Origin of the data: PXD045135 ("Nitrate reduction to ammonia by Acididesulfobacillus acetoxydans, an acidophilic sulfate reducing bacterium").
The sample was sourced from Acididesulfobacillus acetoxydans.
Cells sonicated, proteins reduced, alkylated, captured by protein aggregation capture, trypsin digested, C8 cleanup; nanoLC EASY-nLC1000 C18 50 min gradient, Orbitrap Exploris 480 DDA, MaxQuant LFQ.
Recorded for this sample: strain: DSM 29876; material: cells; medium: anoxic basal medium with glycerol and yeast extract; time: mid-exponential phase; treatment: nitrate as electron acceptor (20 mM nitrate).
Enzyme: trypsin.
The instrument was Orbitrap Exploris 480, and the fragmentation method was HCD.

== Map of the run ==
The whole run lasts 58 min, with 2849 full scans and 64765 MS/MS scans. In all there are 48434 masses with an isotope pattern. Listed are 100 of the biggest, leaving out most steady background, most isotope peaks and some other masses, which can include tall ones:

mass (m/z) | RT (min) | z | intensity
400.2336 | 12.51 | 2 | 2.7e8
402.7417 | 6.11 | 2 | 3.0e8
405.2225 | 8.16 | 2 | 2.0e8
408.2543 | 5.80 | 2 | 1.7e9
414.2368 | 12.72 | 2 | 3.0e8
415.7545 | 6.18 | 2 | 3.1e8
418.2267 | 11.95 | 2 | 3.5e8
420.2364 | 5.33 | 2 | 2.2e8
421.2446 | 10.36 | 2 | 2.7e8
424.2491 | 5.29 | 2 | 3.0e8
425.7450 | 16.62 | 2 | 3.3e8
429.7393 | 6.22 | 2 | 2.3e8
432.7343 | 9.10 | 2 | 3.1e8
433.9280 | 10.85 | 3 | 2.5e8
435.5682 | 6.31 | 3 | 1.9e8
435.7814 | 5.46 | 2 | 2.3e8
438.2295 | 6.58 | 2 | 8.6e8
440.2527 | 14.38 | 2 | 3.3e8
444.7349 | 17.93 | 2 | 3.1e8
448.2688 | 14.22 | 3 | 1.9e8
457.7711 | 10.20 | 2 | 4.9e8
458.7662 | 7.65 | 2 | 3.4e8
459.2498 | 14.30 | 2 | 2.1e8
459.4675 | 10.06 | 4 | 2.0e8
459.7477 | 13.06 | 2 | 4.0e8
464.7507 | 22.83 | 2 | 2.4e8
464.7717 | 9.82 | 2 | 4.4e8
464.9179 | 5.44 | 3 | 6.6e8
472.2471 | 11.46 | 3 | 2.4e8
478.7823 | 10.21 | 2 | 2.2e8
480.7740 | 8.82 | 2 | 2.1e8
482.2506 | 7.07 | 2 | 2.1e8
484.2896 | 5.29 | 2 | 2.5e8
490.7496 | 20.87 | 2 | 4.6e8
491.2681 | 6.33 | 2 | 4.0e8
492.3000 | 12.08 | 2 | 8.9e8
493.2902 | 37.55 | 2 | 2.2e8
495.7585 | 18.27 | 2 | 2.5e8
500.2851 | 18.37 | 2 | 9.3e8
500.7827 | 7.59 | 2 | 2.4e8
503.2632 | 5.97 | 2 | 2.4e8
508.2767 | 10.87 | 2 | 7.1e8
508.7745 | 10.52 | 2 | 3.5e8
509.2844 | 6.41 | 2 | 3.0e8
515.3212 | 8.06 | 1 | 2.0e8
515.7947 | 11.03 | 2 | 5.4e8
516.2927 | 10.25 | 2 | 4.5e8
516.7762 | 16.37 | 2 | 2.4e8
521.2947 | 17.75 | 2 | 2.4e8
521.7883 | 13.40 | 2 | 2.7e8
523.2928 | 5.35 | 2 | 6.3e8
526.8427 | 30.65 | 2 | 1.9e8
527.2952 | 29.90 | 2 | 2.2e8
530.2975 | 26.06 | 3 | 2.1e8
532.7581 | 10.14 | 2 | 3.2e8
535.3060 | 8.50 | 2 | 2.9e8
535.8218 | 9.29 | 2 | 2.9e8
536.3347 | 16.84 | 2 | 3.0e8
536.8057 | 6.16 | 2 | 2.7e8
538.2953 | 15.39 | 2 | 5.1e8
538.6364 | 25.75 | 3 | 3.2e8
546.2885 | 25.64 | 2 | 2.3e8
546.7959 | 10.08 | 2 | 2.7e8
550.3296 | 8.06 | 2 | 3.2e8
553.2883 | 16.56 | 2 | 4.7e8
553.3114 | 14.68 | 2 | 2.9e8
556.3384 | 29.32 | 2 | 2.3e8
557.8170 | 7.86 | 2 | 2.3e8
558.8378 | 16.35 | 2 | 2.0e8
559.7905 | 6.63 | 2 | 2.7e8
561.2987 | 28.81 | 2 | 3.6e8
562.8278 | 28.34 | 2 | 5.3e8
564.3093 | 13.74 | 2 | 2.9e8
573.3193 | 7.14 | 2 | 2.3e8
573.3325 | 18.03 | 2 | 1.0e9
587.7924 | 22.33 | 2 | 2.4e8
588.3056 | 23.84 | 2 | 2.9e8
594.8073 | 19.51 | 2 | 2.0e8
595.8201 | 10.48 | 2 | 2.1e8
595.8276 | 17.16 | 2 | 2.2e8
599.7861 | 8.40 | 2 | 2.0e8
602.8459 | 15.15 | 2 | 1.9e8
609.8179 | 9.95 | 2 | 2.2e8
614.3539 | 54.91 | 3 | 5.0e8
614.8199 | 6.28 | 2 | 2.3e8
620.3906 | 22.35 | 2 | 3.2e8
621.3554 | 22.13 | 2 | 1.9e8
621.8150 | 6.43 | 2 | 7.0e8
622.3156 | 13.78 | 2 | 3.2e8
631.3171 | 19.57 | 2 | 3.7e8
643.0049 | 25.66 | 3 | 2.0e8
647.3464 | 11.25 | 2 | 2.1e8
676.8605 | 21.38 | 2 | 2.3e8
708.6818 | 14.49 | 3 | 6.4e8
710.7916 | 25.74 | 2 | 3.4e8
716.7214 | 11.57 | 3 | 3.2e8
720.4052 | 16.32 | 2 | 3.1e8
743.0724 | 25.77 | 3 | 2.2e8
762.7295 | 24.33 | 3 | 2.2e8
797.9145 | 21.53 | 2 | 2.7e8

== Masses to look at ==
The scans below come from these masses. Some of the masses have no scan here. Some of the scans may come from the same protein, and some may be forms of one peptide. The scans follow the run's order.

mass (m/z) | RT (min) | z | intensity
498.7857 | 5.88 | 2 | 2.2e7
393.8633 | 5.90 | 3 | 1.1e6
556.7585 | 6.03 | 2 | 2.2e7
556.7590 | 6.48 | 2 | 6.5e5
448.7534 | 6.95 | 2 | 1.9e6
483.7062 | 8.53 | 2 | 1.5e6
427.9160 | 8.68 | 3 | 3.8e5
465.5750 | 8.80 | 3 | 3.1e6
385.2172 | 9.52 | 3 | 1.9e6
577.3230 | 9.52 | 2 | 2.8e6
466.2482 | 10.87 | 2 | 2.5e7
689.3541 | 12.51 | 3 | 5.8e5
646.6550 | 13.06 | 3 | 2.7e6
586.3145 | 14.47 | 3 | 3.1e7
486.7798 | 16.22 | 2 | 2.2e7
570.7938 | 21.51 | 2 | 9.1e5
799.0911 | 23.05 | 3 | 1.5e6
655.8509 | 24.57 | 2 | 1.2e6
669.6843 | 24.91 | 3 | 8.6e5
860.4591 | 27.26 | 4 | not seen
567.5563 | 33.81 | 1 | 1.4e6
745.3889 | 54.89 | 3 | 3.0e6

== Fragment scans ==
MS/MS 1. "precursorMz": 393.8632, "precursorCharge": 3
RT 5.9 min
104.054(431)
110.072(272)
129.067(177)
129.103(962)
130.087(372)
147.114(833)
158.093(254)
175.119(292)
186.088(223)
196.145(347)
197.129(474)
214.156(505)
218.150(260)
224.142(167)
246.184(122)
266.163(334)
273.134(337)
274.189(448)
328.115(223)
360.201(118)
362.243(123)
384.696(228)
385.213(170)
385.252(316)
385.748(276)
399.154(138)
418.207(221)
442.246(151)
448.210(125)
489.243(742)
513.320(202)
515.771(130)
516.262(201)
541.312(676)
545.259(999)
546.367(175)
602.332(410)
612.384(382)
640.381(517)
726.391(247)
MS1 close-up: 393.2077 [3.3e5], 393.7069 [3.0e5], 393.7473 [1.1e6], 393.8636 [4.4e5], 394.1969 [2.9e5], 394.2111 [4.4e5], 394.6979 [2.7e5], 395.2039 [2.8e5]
Assignment: MQGHSLHDVR
Reliability: good, 90%
From: Heat-inducible transcription repressor HrcA (hrcA, A0A8S0WKH8)
Peak identities:
mz,ion
104.054,immonium M
110.072,immonium H
158.093,y1-NH3+
175.119,y1+
274.189,y2+
515.771,y9-H2O++
516.262,y9-NH3++
726.391,y6+

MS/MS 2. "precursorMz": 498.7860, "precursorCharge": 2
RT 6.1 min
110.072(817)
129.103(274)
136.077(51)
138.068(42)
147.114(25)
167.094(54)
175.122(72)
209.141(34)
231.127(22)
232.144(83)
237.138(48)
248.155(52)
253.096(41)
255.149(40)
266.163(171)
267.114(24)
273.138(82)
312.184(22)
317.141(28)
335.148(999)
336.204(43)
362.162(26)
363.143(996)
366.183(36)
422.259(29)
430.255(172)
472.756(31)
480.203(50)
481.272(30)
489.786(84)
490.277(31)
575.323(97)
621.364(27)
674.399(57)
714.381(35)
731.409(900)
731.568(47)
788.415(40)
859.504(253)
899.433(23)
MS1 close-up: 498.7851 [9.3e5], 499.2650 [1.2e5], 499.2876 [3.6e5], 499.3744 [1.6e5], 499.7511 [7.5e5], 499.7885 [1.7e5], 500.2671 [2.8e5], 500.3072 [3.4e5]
Assignment: HKGVTLEGR
Reliability: firm, 99%
From: Fumarate hydratase (DEACI_0125, A0A8S0W653)
Peak identities:
mz,ion
110.072,immonium H
175.122,y1+
232.144,y2+
248.155,b2-H2O+
266.163,b2+
422.259,b4+
430.255,y8++
489.786,parent-H2O++
490.277,parent-NH3++
575.323,y5+
674.399,y6+
714.381,y7-NH3+
731.409,y7+
859.504,y8+

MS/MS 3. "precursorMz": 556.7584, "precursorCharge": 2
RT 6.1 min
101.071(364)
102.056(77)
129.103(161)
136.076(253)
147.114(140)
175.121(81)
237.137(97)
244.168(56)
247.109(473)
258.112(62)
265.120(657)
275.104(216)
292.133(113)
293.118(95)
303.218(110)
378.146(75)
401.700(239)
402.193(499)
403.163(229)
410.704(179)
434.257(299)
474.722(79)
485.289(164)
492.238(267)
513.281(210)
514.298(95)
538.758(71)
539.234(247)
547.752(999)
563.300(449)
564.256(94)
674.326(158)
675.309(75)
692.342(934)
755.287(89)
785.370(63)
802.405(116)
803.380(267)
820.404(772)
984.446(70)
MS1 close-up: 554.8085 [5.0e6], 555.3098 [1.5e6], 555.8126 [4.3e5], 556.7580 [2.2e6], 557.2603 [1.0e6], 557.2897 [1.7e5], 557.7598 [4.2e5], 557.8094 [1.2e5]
Assignment: EYQEEMRK
Reliability: firm, 99%
From: ATP synthase subunit b (atpF, A0A8S0X330)
Peak identities:
mz,ion
101.071,immonium Q
102.056,a1+
129.103,y1-H2O+
136.076,immonium Y
147.114,y1+
258.112,internal QE
265.120,a2+
275.104,b2-H2O+
292.133,internal YQ
293.118,b2+
303.218,y2+
401.700,y6-H2O++
402.193,y6-NH3++
403.163,b3-H2O+
410.704,y6++
434.257,y3+
492.238,y7++
547.752,parent-H2O++
563.300,y4+
692.342,y5+
803.380,y6-NH3+
820.404,y6+

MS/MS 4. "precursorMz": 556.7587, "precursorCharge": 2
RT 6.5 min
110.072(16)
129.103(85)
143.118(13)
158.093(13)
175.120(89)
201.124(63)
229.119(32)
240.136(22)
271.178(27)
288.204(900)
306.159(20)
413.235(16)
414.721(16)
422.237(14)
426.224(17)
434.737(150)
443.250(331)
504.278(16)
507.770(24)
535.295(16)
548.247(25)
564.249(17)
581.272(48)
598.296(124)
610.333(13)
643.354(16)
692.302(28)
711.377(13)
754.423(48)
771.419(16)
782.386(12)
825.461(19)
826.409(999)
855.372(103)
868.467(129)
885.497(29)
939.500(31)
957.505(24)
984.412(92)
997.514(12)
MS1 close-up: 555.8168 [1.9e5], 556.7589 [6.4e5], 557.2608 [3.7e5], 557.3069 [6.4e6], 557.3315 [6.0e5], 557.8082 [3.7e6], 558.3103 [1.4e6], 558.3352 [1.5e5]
Assignment: KEYQEEMR
Reliability: good, 90%
From: ATP synthase subunit b (atpF, A0A8S0X330)
Peak identities:
mz,ion
158.093,y1-NH3+
175.120,y1+
240.136,b2-H2O+
306.159,y2+
548.247,parent-NH3++
564.249,y4+
692.302,y5+
855.372,y6+
984.412,y7+
Probably mixed in: VEPQRTDLR (2+, m/z 557.31): b2+ 229.119, y2+ 288.204, y4+ 504.278, b5+ 610.333, b6+ 711.377, b7+ 826.409, y7+ 885.497

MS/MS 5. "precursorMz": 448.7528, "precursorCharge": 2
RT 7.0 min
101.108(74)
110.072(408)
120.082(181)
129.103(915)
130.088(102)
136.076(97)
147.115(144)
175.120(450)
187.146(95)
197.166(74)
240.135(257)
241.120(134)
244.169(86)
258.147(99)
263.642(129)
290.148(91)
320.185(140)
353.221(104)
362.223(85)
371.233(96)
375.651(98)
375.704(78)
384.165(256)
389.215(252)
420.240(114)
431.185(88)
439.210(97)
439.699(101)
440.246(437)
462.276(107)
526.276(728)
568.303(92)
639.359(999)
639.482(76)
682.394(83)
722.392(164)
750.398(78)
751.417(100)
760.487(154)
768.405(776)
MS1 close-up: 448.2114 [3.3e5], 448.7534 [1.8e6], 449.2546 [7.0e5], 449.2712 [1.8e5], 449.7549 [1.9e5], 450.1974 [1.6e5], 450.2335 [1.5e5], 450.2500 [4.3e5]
Assignment: KEIHVDR
Reliability: firm, 99%
From: Fumarate hydratase (DEACI_0125, A0A8S0W653)
Peak identities:
mz,ion
101.108,a1+
110.072,immonium H
175.120,y1+
240.135,b2-H2O+
241.120,b2-NH3+
258.147,b2+
263.642,y4++
290.148,y2+
320.185,y5++
353.221,b3-H2O+
371.233,b3+
375.704,y6-H2O++
389.215,y3+
440.246,parent-NH3++
526.276,y4+
639.359,y5+
722.392,b6+
750.398,y6-H2O+
768.405,y6+

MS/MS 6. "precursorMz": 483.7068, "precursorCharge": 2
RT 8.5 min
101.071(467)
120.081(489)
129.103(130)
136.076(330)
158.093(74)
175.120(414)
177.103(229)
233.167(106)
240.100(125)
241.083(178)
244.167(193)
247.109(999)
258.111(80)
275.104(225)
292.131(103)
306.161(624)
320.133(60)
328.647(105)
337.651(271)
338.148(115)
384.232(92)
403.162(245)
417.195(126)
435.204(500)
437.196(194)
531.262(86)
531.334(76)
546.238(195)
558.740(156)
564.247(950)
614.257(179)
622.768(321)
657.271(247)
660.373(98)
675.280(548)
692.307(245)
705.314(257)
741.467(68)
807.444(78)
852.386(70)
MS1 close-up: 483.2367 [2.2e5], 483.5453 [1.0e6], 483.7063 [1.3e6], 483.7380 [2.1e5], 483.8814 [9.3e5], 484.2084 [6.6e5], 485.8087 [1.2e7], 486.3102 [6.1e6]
Against scan 4, the neutral mass is about 146.10 Da lighter. The peaks in common include scan 4's y1+, y2+, y4+ and y5+.
Assignment: [-18.0106]-EYQEEMR
Reliability: fair, 75%
Next best: anything else, speculative, 25%
From: ATP synthase subunit b (atpF, A0A8S0X330), if the peptide is right
Peak identities:
mz,ion
101.071,immonium Q
136.076,immonium Y
158.093,y1-NH3+
175.120,y1+
240.100,internal QE-H2O
247.109,a2+
258.111,internal QE
275.104,b2+
292.131,internal YQ
306.161,y2+
337.651,y5-H2O++
403.162,b3+
417.195,y3-H2O+
435.204,y3+
546.238,y4-H2O+
564.247,y4+
675.280,y5-NH3+
692.307,y5+

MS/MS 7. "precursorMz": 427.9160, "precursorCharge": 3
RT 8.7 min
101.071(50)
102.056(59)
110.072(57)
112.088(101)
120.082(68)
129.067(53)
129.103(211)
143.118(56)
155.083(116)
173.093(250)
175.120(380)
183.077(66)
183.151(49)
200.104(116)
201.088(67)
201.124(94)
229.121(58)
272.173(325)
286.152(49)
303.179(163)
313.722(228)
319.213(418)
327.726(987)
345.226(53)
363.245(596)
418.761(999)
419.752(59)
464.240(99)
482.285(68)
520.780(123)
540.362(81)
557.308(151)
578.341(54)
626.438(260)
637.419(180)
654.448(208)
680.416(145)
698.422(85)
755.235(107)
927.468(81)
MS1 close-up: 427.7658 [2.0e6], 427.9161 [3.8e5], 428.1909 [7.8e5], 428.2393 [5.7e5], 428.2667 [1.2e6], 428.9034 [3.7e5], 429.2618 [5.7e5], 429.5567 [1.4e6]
Assignment: KLLSTEQHGLR
Reliability: good, 90%
From: Heat-inducible transcription repressor HrcA (hrcA, A0A8S0WKH8)
Peak identities:
mz,ion
101.071,immonium Q
102.056,immonium E
110.072,immonium H
112.088,immonium R-NH3
175.120,y1+
345.226,y3+
464.240,y8++
482.285,y4+
520.780,y9++
927.468,y8+

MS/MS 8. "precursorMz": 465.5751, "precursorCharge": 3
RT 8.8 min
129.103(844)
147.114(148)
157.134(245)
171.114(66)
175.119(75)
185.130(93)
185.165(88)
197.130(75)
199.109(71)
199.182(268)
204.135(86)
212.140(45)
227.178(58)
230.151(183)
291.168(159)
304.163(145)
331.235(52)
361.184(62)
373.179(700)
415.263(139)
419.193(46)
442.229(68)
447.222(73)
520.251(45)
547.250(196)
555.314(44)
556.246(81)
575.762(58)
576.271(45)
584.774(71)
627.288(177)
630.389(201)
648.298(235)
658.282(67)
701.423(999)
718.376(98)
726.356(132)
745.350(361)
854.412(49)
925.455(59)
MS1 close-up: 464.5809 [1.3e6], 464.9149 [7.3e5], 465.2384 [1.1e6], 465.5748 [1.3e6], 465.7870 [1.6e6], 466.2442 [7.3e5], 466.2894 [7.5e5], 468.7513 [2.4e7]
Assignment: LIENAQVAHDER
Reliability: firm, 99%
From: Fumarate hydratase (DEACI_0125, A0A8S0W653)
Peak identities:
mz,ion
175.119,y1+
199.182,a2+
227.178,b2+
304.163,y2+
419.193,y3+
520.251,y9++
556.246,y4+
575.762,y10-H2O++
584.774,y10++
627.288,y5+
726.356,y6+
854.412,y7+
925.455,y8+
Probably mixed in: ALPTADGER (2+, m/z 465.24): b2+ 185.130, y3+ 361.184, y5+ 547.250, y6+ 648.298, y7+ 745.350

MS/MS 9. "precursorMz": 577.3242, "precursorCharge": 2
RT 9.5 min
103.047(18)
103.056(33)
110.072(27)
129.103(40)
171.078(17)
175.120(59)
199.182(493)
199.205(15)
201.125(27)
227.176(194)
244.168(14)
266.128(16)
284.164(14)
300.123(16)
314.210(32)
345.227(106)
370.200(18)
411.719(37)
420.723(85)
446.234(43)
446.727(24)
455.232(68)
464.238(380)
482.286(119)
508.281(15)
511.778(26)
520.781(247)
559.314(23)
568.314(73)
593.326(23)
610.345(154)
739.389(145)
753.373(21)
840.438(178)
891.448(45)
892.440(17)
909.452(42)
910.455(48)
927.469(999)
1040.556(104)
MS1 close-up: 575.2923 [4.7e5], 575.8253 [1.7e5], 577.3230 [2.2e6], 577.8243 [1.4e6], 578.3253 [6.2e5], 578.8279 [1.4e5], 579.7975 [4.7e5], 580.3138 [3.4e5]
Compared with scan 7, this peptide measures about 128.09 Da lighter. The peaks in common include that scan's y1+, y3+, y4+, y8+, y8++ and y9++.
Assignment: LLSTEQHGLR
Reliability: firm, 99%
From: Heat-inducible transcription repressor HrcA (hrcA, A0A8S0WKH8)
Peak identities:
mz,ion
110.072,immonium H
175.120,y1+
199.182,a2+
201.125,internal LS
227.176,b2+
266.128,internal QH
314.210,b3+
345.227,y3+
370.200,y6++
411.719,y7-H2O++
420.723,y7++
455.232,y8-H2O++
464.238,y8++
482.286,y4+
511.778,y9-H2O++
520.781,y9++
568.314,parent-H2O++
610.345,y5+
739.389,y6+
840.438,y7+
909.452,y8-H2O+
910.455,y8-H2O+ iso1
927.469,y8+
1040.556,y9+

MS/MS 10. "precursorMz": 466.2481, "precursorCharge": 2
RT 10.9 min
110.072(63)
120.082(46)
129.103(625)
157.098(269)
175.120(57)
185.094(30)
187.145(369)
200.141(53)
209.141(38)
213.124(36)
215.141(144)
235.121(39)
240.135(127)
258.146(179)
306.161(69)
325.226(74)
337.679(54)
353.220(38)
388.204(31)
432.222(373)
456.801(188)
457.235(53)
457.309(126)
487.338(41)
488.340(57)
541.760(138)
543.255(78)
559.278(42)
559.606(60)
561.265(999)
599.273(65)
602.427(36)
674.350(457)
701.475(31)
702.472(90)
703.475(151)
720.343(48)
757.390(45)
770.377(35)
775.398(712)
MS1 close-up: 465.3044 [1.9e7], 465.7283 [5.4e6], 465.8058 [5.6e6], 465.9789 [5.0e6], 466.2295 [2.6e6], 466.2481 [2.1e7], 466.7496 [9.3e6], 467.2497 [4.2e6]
Assignment: GVTLEGREA
Reliability: firm, 99%
From: Fumarate hydratase (DEACI_0125, A0A8S0W653)
Peak identities:
mz,ion
129.103,a2+
157.098,b2+
187.145,internal TL-CO
215.141,internal TL
240.135,b3-H2O+
258.146,b3+
337.679,y6++
353.220,b4-H2O+
388.204,y7++
432.222,y4+
543.255,y5-H2O+
561.265,y5+
674.350,y6+
757.390,y7-H2O+
775.398,y7+

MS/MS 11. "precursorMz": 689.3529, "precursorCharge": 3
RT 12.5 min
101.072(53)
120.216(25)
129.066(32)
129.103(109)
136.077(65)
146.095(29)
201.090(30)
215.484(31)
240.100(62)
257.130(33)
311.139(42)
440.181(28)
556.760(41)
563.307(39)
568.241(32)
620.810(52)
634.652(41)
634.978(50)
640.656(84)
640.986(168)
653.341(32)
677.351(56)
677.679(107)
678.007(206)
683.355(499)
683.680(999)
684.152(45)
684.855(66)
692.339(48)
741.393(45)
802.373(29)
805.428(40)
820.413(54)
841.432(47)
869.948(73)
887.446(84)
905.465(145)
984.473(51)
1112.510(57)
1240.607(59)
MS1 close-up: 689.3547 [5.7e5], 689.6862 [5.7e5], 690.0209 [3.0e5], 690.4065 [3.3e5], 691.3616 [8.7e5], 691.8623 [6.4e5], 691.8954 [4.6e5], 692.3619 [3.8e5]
Compared with scan 3, the neutral mass is about 953.53 Da heavier. The peaks in common include that scan's y4+, y5+ and y6+.
Assignment: QQAEQIKKEYQEEMRK
Reliability: firm, 99%
From: ATP synthase subunit b (atpF, A0A8S0X330)
Peak identities:
mz,ion
101.072,a1+
129.103,y1-H2O+
136.077,immonium Y
201.090,internal AE
240.100,b2-NH3+
257.130,b2+
311.139,b3-NH3+
440.181,b4-NH3+
556.760,y8++
563.307,y4+
568.241,b5-NH3+
620.810,y9++
683.355,parent-H2O+++
683.680,parent-NH3+++
684.855,y10++
692.339,y5+
741.393,y11++
805.428,y12++
820.413,y6+
869.948,y13++
905.465,y14++
1112.510,y8+
1240.607,y9+

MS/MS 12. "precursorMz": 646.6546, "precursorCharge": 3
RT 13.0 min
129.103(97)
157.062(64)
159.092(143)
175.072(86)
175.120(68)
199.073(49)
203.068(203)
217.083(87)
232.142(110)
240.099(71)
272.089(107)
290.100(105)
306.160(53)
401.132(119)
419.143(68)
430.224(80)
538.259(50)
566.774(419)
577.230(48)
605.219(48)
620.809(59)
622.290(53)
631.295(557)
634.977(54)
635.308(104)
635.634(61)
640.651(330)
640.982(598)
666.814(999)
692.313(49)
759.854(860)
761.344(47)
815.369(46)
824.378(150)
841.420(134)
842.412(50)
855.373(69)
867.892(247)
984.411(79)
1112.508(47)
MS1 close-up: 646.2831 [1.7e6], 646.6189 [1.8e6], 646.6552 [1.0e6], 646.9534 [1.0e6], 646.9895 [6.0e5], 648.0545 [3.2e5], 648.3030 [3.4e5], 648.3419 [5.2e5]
Relative to scan 11, the neutral mass is about 128.09 Da lighter. Shifted by that mass, divided by the ion's charge: that scan's y6+ to 692.313 (y5+ here), y8+ to 984.411 (y7+ here), y9+ to 1112.508 (y8+ here), y10++ to 620.809 (y9++ here), y14++ to 841.420 (y13++ here).
Assignment: QQAEQIKKEYQEEMR
Reliability: firm, 99%
From: ATP synthase subunit b (atpF, A0A8S0X330)
Peak identities:
mz,ion
175.120,y1+
240.099,b2-NH3+
306.160,y2+
620.809,y9++
640.651,parent-H2O+++
640.982,parent-NH3+++
692.313,y5+
841.420,y13++
855.373,y6+
984.411,y7+
1112.508,y8+

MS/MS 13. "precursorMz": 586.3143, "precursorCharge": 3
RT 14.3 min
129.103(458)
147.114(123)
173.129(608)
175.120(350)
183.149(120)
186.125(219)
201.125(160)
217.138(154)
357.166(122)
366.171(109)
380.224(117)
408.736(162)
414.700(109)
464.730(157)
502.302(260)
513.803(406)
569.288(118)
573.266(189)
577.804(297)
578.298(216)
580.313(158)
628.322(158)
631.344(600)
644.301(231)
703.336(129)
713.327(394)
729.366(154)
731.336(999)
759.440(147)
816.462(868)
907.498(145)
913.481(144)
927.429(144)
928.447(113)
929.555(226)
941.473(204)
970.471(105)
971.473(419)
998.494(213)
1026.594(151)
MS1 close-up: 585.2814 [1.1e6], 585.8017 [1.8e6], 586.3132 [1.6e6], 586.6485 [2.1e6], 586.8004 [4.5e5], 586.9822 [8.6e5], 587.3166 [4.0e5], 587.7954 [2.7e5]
Assignment: ARESEASPLGKEVLDR
Reliability: firm, 99%
From: Fumarate hydratase (DEACI_0125, A0A8S0W653)
Peak identities:
mz,ion
175.120,y1+
186.125,internal GK
357.166,b7-H2O++
366.171,b7++
380.224,y6++
408.736,y7++
414.700,b8++
502.302,y4+
513.803,y9++
573.266,b5+
580.313,parent-H2O+++
628.322,b12++
631.344,y5+
644.301,b6+
703.336,a7+
713.327,b7-H2O+
731.336,b7+
759.440,y6+
816.462,y7+
913.481,a9+
929.555,y8+
941.473,b9+
998.494,b10+
1026.594,y9+

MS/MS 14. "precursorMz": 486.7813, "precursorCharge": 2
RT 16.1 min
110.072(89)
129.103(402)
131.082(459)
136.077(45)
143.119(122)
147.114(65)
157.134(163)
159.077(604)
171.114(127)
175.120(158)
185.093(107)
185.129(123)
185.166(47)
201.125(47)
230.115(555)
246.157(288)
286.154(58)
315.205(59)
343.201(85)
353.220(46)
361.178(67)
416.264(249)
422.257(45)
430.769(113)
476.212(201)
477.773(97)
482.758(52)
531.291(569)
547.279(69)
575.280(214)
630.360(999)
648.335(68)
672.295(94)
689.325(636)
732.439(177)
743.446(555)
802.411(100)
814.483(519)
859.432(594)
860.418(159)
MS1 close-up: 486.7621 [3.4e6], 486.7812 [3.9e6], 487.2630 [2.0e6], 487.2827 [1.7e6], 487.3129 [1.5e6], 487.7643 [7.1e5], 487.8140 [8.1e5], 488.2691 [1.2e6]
Assignment: SAALVDIQR
Reliability: firm, 99%
From: ATP synthase subunit b (atpF, A0A8S0X330)
Peak identities:
mz,ion
131.082,a2+
157.134,internal AL-CO
159.077,b2+
175.120,y1+
185.129,internal AL
230.115,b3+
286.154,y2-NH3+
315.205,a4+
343.201,b4+
416.264,y3+
477.773,parent-H2O++
531.291,y4+
630.360,y5+
743.446,y6+
814.483,y7+
Probably mixed in: IGINVDDAR (2+, m/z 486.76): b2+ 171.114, y2+ 246.157, y4+ 476.212, y5+ 575.280, y6+ 689.325, y7+ 802.411, y8+ 859.432

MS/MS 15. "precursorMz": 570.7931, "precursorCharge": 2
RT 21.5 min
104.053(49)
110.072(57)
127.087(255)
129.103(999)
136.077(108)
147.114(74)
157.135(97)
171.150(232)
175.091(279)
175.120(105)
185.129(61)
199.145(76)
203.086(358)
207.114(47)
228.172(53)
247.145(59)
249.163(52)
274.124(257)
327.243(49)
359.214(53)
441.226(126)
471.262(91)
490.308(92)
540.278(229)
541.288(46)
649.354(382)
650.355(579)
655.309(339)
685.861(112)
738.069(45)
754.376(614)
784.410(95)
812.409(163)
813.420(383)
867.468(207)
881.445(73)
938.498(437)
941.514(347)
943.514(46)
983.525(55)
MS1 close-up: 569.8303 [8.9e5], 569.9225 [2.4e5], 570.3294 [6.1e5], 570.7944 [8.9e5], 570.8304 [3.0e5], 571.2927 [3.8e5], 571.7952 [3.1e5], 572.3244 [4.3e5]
Assignment: AMAIVDYTTR
Reliability: firm, 99%
From: Heat-inducible transcription repressor HrcA (hrcA, A0A8S0WKH8)
Peak identities:
mz,ion
104.053,immonium M
136.077,immonium Y
175.091,a2+
175.120,y1+
203.086,b2+
274.124,b3+
540.278,y4+
655.309,y5+
754.376,y6+
867.468,y7+
938.498,y8+

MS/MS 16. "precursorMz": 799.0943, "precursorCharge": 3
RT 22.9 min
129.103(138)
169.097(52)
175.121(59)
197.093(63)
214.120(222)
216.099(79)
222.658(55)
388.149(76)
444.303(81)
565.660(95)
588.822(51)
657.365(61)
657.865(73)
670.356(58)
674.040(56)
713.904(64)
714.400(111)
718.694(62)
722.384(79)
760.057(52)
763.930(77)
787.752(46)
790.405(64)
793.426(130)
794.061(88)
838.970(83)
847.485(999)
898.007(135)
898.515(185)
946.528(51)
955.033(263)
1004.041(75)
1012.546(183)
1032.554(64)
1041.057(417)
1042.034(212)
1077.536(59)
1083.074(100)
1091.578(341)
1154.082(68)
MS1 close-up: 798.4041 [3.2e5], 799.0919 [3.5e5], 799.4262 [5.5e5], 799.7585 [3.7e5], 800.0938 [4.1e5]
Assignment: VNTGDNTPAVIHYNIVAGDRIR
Reliability: firm, 99%
From: Fumarate hydratase (DEACI_0125, A0A8S0W653)
Peak identities:
mz,ion
169.097,internal PA
175.121,y1+
197.093,b2-NH3+
214.120,b2+
216.099,internal NT
222.658,y3++
388.149,internal NTGD
444.303,y3+
657.365,y11++
657.865,y11++ iso1
713.904,y12++
714.400,y12++ iso1
793.426,parent-NH3+++
838.970,y15-NH3++
847.485,y15++
898.007,y16++
898.515,y16++ iso1
946.528,y17-NH3++
955.033,y17++
1004.041,y18-NH3++
1012.546,y18++
1032.554,y19-NH3++
1041.057,y19++
1083.074,y20-NH3++
1091.578,y20++

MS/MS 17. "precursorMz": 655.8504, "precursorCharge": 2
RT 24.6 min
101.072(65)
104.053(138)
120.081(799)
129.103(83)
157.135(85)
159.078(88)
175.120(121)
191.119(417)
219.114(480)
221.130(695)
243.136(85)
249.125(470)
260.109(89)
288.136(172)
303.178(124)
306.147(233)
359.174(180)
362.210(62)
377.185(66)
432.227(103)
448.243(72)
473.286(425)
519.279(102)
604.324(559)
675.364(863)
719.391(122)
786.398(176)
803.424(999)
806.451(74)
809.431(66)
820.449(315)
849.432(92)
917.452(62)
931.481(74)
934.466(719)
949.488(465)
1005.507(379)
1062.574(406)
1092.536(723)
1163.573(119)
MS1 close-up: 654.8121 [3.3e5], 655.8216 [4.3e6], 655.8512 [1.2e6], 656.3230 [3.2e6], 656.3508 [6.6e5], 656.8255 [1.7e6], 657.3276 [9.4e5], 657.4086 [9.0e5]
Assignment: TFIETSLATAEK
Reliability: firm, 99%
From: ATP synthase subunit b (atpF, A0A8S0X330)
Peak identities:
mz,ion
120.081,immonium F
129.103,y1-H2O+
221.130,a2+
243.136,internal IE
249.125,b2+
362.210,b3+
448.243,y4+
519.279,y5+
719.391,y7+
803.424,y8-NH3+
820.449,y8+
931.481,y9-H2O+
949.488,y9+
1062.574,y10+
Probably mixed in: FASAMQAMGIQR (2+, m/z 655.83): y1+ 175.120, b2+ 219.114, y2+ 303.178, b3+ 306.147, b4+ 377.185, y4+ 473.286, y5+ 604.324, y6+ 675.364, y8+ 934.466, y9+ 1005.507, y10+ 1092.536, y11+ 1163.573

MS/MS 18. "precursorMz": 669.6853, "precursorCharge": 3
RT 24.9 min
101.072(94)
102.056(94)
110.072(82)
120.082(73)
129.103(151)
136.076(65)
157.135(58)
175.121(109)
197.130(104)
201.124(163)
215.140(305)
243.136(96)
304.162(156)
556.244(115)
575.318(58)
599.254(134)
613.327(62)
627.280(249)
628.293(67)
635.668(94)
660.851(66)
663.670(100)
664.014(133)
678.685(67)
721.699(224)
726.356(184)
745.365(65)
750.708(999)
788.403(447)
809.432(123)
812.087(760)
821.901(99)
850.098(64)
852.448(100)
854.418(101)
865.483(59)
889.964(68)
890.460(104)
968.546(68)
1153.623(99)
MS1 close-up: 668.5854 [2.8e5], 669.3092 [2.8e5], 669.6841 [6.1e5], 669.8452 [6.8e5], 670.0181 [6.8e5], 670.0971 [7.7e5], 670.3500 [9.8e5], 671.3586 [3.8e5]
Relative to scan 8, this peptide measures about 612.33 Da heavier. Recurring here: scan 8's y1+, y2+, y4+, y5+, y6+ and y7+.
Assignment: EVLDRLIENAQVAHDER
Reliability: firm, 99%
From: Fumarate hydratase (DEACI_0125, A0A8S0W653)
Peak identities:
mz,ion
101.072,immonium Q
102.056,a1+
110.072,immonium H
175.121,y1+
201.124,a2+
304.162,y2+
556.244,y4+
613.327,b5+
627.280,y5+
663.670,parent-H2O+++
664.014,parent-NH3+++
726.356,y6+
852.448,b15++
854.418,y7+
889.964,y15++
890.460,y15++ iso1
968.546,b8+
1153.623,b10+

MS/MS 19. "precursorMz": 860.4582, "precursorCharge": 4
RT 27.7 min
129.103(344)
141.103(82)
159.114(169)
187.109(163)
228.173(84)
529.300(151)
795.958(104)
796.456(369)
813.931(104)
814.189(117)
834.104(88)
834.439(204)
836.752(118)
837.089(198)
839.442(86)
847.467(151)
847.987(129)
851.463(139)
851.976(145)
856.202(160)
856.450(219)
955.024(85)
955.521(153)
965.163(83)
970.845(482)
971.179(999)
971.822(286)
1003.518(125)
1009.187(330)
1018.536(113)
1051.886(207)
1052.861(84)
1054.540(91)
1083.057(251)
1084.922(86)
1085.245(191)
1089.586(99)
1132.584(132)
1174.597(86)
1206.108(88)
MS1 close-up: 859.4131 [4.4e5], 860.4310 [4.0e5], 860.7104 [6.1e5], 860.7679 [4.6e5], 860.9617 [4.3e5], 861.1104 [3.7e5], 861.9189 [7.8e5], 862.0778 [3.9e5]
Assignment: SVVKDPFDRVNTGDNTPAVIHYNIVAGDRIR
Reliability: tentative, 60%
Next best: anything else, tentative, 40%
From: Fumarate hydratase (DEACI_0125, A0A8S0W653), if the peptide is right
Peak identities:
mz,ion
159.114,a2+
187.109,b2+
529.300,b5+
813.931,y29++++
814.189,y29++++ iso1
856.202,parent-NH3++++
856.450,parent-NH3++++ iso1
955.024,y17++
955.521,y17++ iso1
970.845,y26+++
971.179,y26+++ iso1
1009.187,y27+++
1051.886,y28+++
1054.540,b20-H2O++
1083.057,y20-NH3++
1084.922,y29+++

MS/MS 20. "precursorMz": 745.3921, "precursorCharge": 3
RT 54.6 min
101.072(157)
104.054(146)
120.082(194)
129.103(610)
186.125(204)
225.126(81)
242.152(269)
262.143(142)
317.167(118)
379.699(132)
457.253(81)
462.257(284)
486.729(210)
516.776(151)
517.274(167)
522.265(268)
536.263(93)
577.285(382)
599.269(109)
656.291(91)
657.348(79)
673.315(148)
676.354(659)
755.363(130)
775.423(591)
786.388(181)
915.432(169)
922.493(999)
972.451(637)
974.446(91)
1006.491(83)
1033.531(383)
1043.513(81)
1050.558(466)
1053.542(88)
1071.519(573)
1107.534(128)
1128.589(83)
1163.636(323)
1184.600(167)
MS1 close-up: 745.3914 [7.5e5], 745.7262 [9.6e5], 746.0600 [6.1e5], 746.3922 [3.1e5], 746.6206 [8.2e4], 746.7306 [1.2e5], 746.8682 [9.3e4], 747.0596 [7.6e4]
Assignment: MGKPSDGLEGVLQFVVDTVDK
Reliability: firm, 99%
From: Fumarate hydratase (DEACI_0125, A0A8S0W653)
Peak identities:
mz,ion
101.072,immonium Q
104.054,immonium M
120.082,immonium F
129.103,y1-H2O+
186.125,internal GK
242.152,internal LQ
262.143,y2+
317.167,b3+
379.699,y7-NH3++
462.257,y4+
486.729,b10++
516.776,y9-H2O++
517.274,y9-H2O++ iso1
536.263,b11++
577.285,y5+
599.269,internal PSDGLE
676.354,y6+
775.423,y7+
786.388,b8+
915.432,b9+
922.493,y8+
972.451,b10+
1033.531,y9-NH3+
1050.558,y9+
1071.519,b11+
1163.636,y10+
1184.600,b12+

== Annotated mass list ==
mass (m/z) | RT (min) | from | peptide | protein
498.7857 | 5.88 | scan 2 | HKGVTLEGR | Fumarate hydratase (A0A8S0W653)
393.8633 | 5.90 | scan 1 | MQGHSLHDVR | hrcA
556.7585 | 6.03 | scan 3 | EYQEEMRK | atpF
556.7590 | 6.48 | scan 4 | KEYQEEMR | atpF
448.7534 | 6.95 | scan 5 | KEIHVDR | Fumarate hydratase (A0A8S0W653)
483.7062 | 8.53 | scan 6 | [-18.0106]-EYQEEMR (uncertain) | atpF, if the peptide is right
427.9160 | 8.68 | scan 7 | KLLSTEQHGLR | hrcA
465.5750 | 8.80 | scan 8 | LIENAQVAHDER | Fumarate hydratase (A0A8S0W653)
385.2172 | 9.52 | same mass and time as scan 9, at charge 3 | LLSTEQHGLR | hrcA
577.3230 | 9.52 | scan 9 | LLSTEQHGLR | hrcA
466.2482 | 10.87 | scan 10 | GVTLEGREA | Fumarate hydratase (A0A8S0W653)
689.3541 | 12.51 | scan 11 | QQAEQIKKEYQEEMRK | atpF
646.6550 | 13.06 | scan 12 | QQAEQIKKEYQEEMR | atpF
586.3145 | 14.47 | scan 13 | ARESEASPLGKEVLDR | Fumarate hydratase (A0A8S0W653)
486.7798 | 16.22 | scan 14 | SAALVDIQR | atpF
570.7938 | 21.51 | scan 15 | AMAIVDYTTR | hrcA
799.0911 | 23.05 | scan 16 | VNTGDNTPAVIHYNIVAGDRIR | Fumarate hydratase (A0A8S0W653)
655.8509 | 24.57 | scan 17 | TFIETSLATAEK | atpF
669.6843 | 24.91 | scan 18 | EVLDRLIENAQVAHDER | Fumarate hydratase (A0A8S0W653)
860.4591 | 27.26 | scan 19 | SVVKDPFDRVNTGDNTPAVIHYNIVAGDRIR (uncertain) | Fumarate hydratase (A0A8S0W653), if the peptide is right
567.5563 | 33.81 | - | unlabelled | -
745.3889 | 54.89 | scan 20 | MGKPSDGLEGVLQFVVDTVDK | Fumarate hydratase (A0A8S0W653)

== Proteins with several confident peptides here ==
- Scans 1, 7, 9 and 15: 4 peptides of Heat-inducible transcription repressor HrcA (hrcA, A0A8S0WKH8). These scans cover residues 186-195, 269-279 and 324-333 of its 345 residues.
- Scans 2, 5, 8, 10, 13, 16, 18 and 20: 8 peptides of Fumarate hydratase (DEACI_0125, A0A8S0W653). These scans cover residues 2-8, 35-62, 118-139, 157-177 and 275-285 of its 285 residues. Scan 19 may belong here too.
- Scans 3, 4, 11, 12, 14 and 17: 6 peptides of ATP synthase subunit b (atpF, A0A8S0X330). These scans cover residues 40-51, 54-69 and 105-113 of its 162 residues. Scan 6 may belong here too.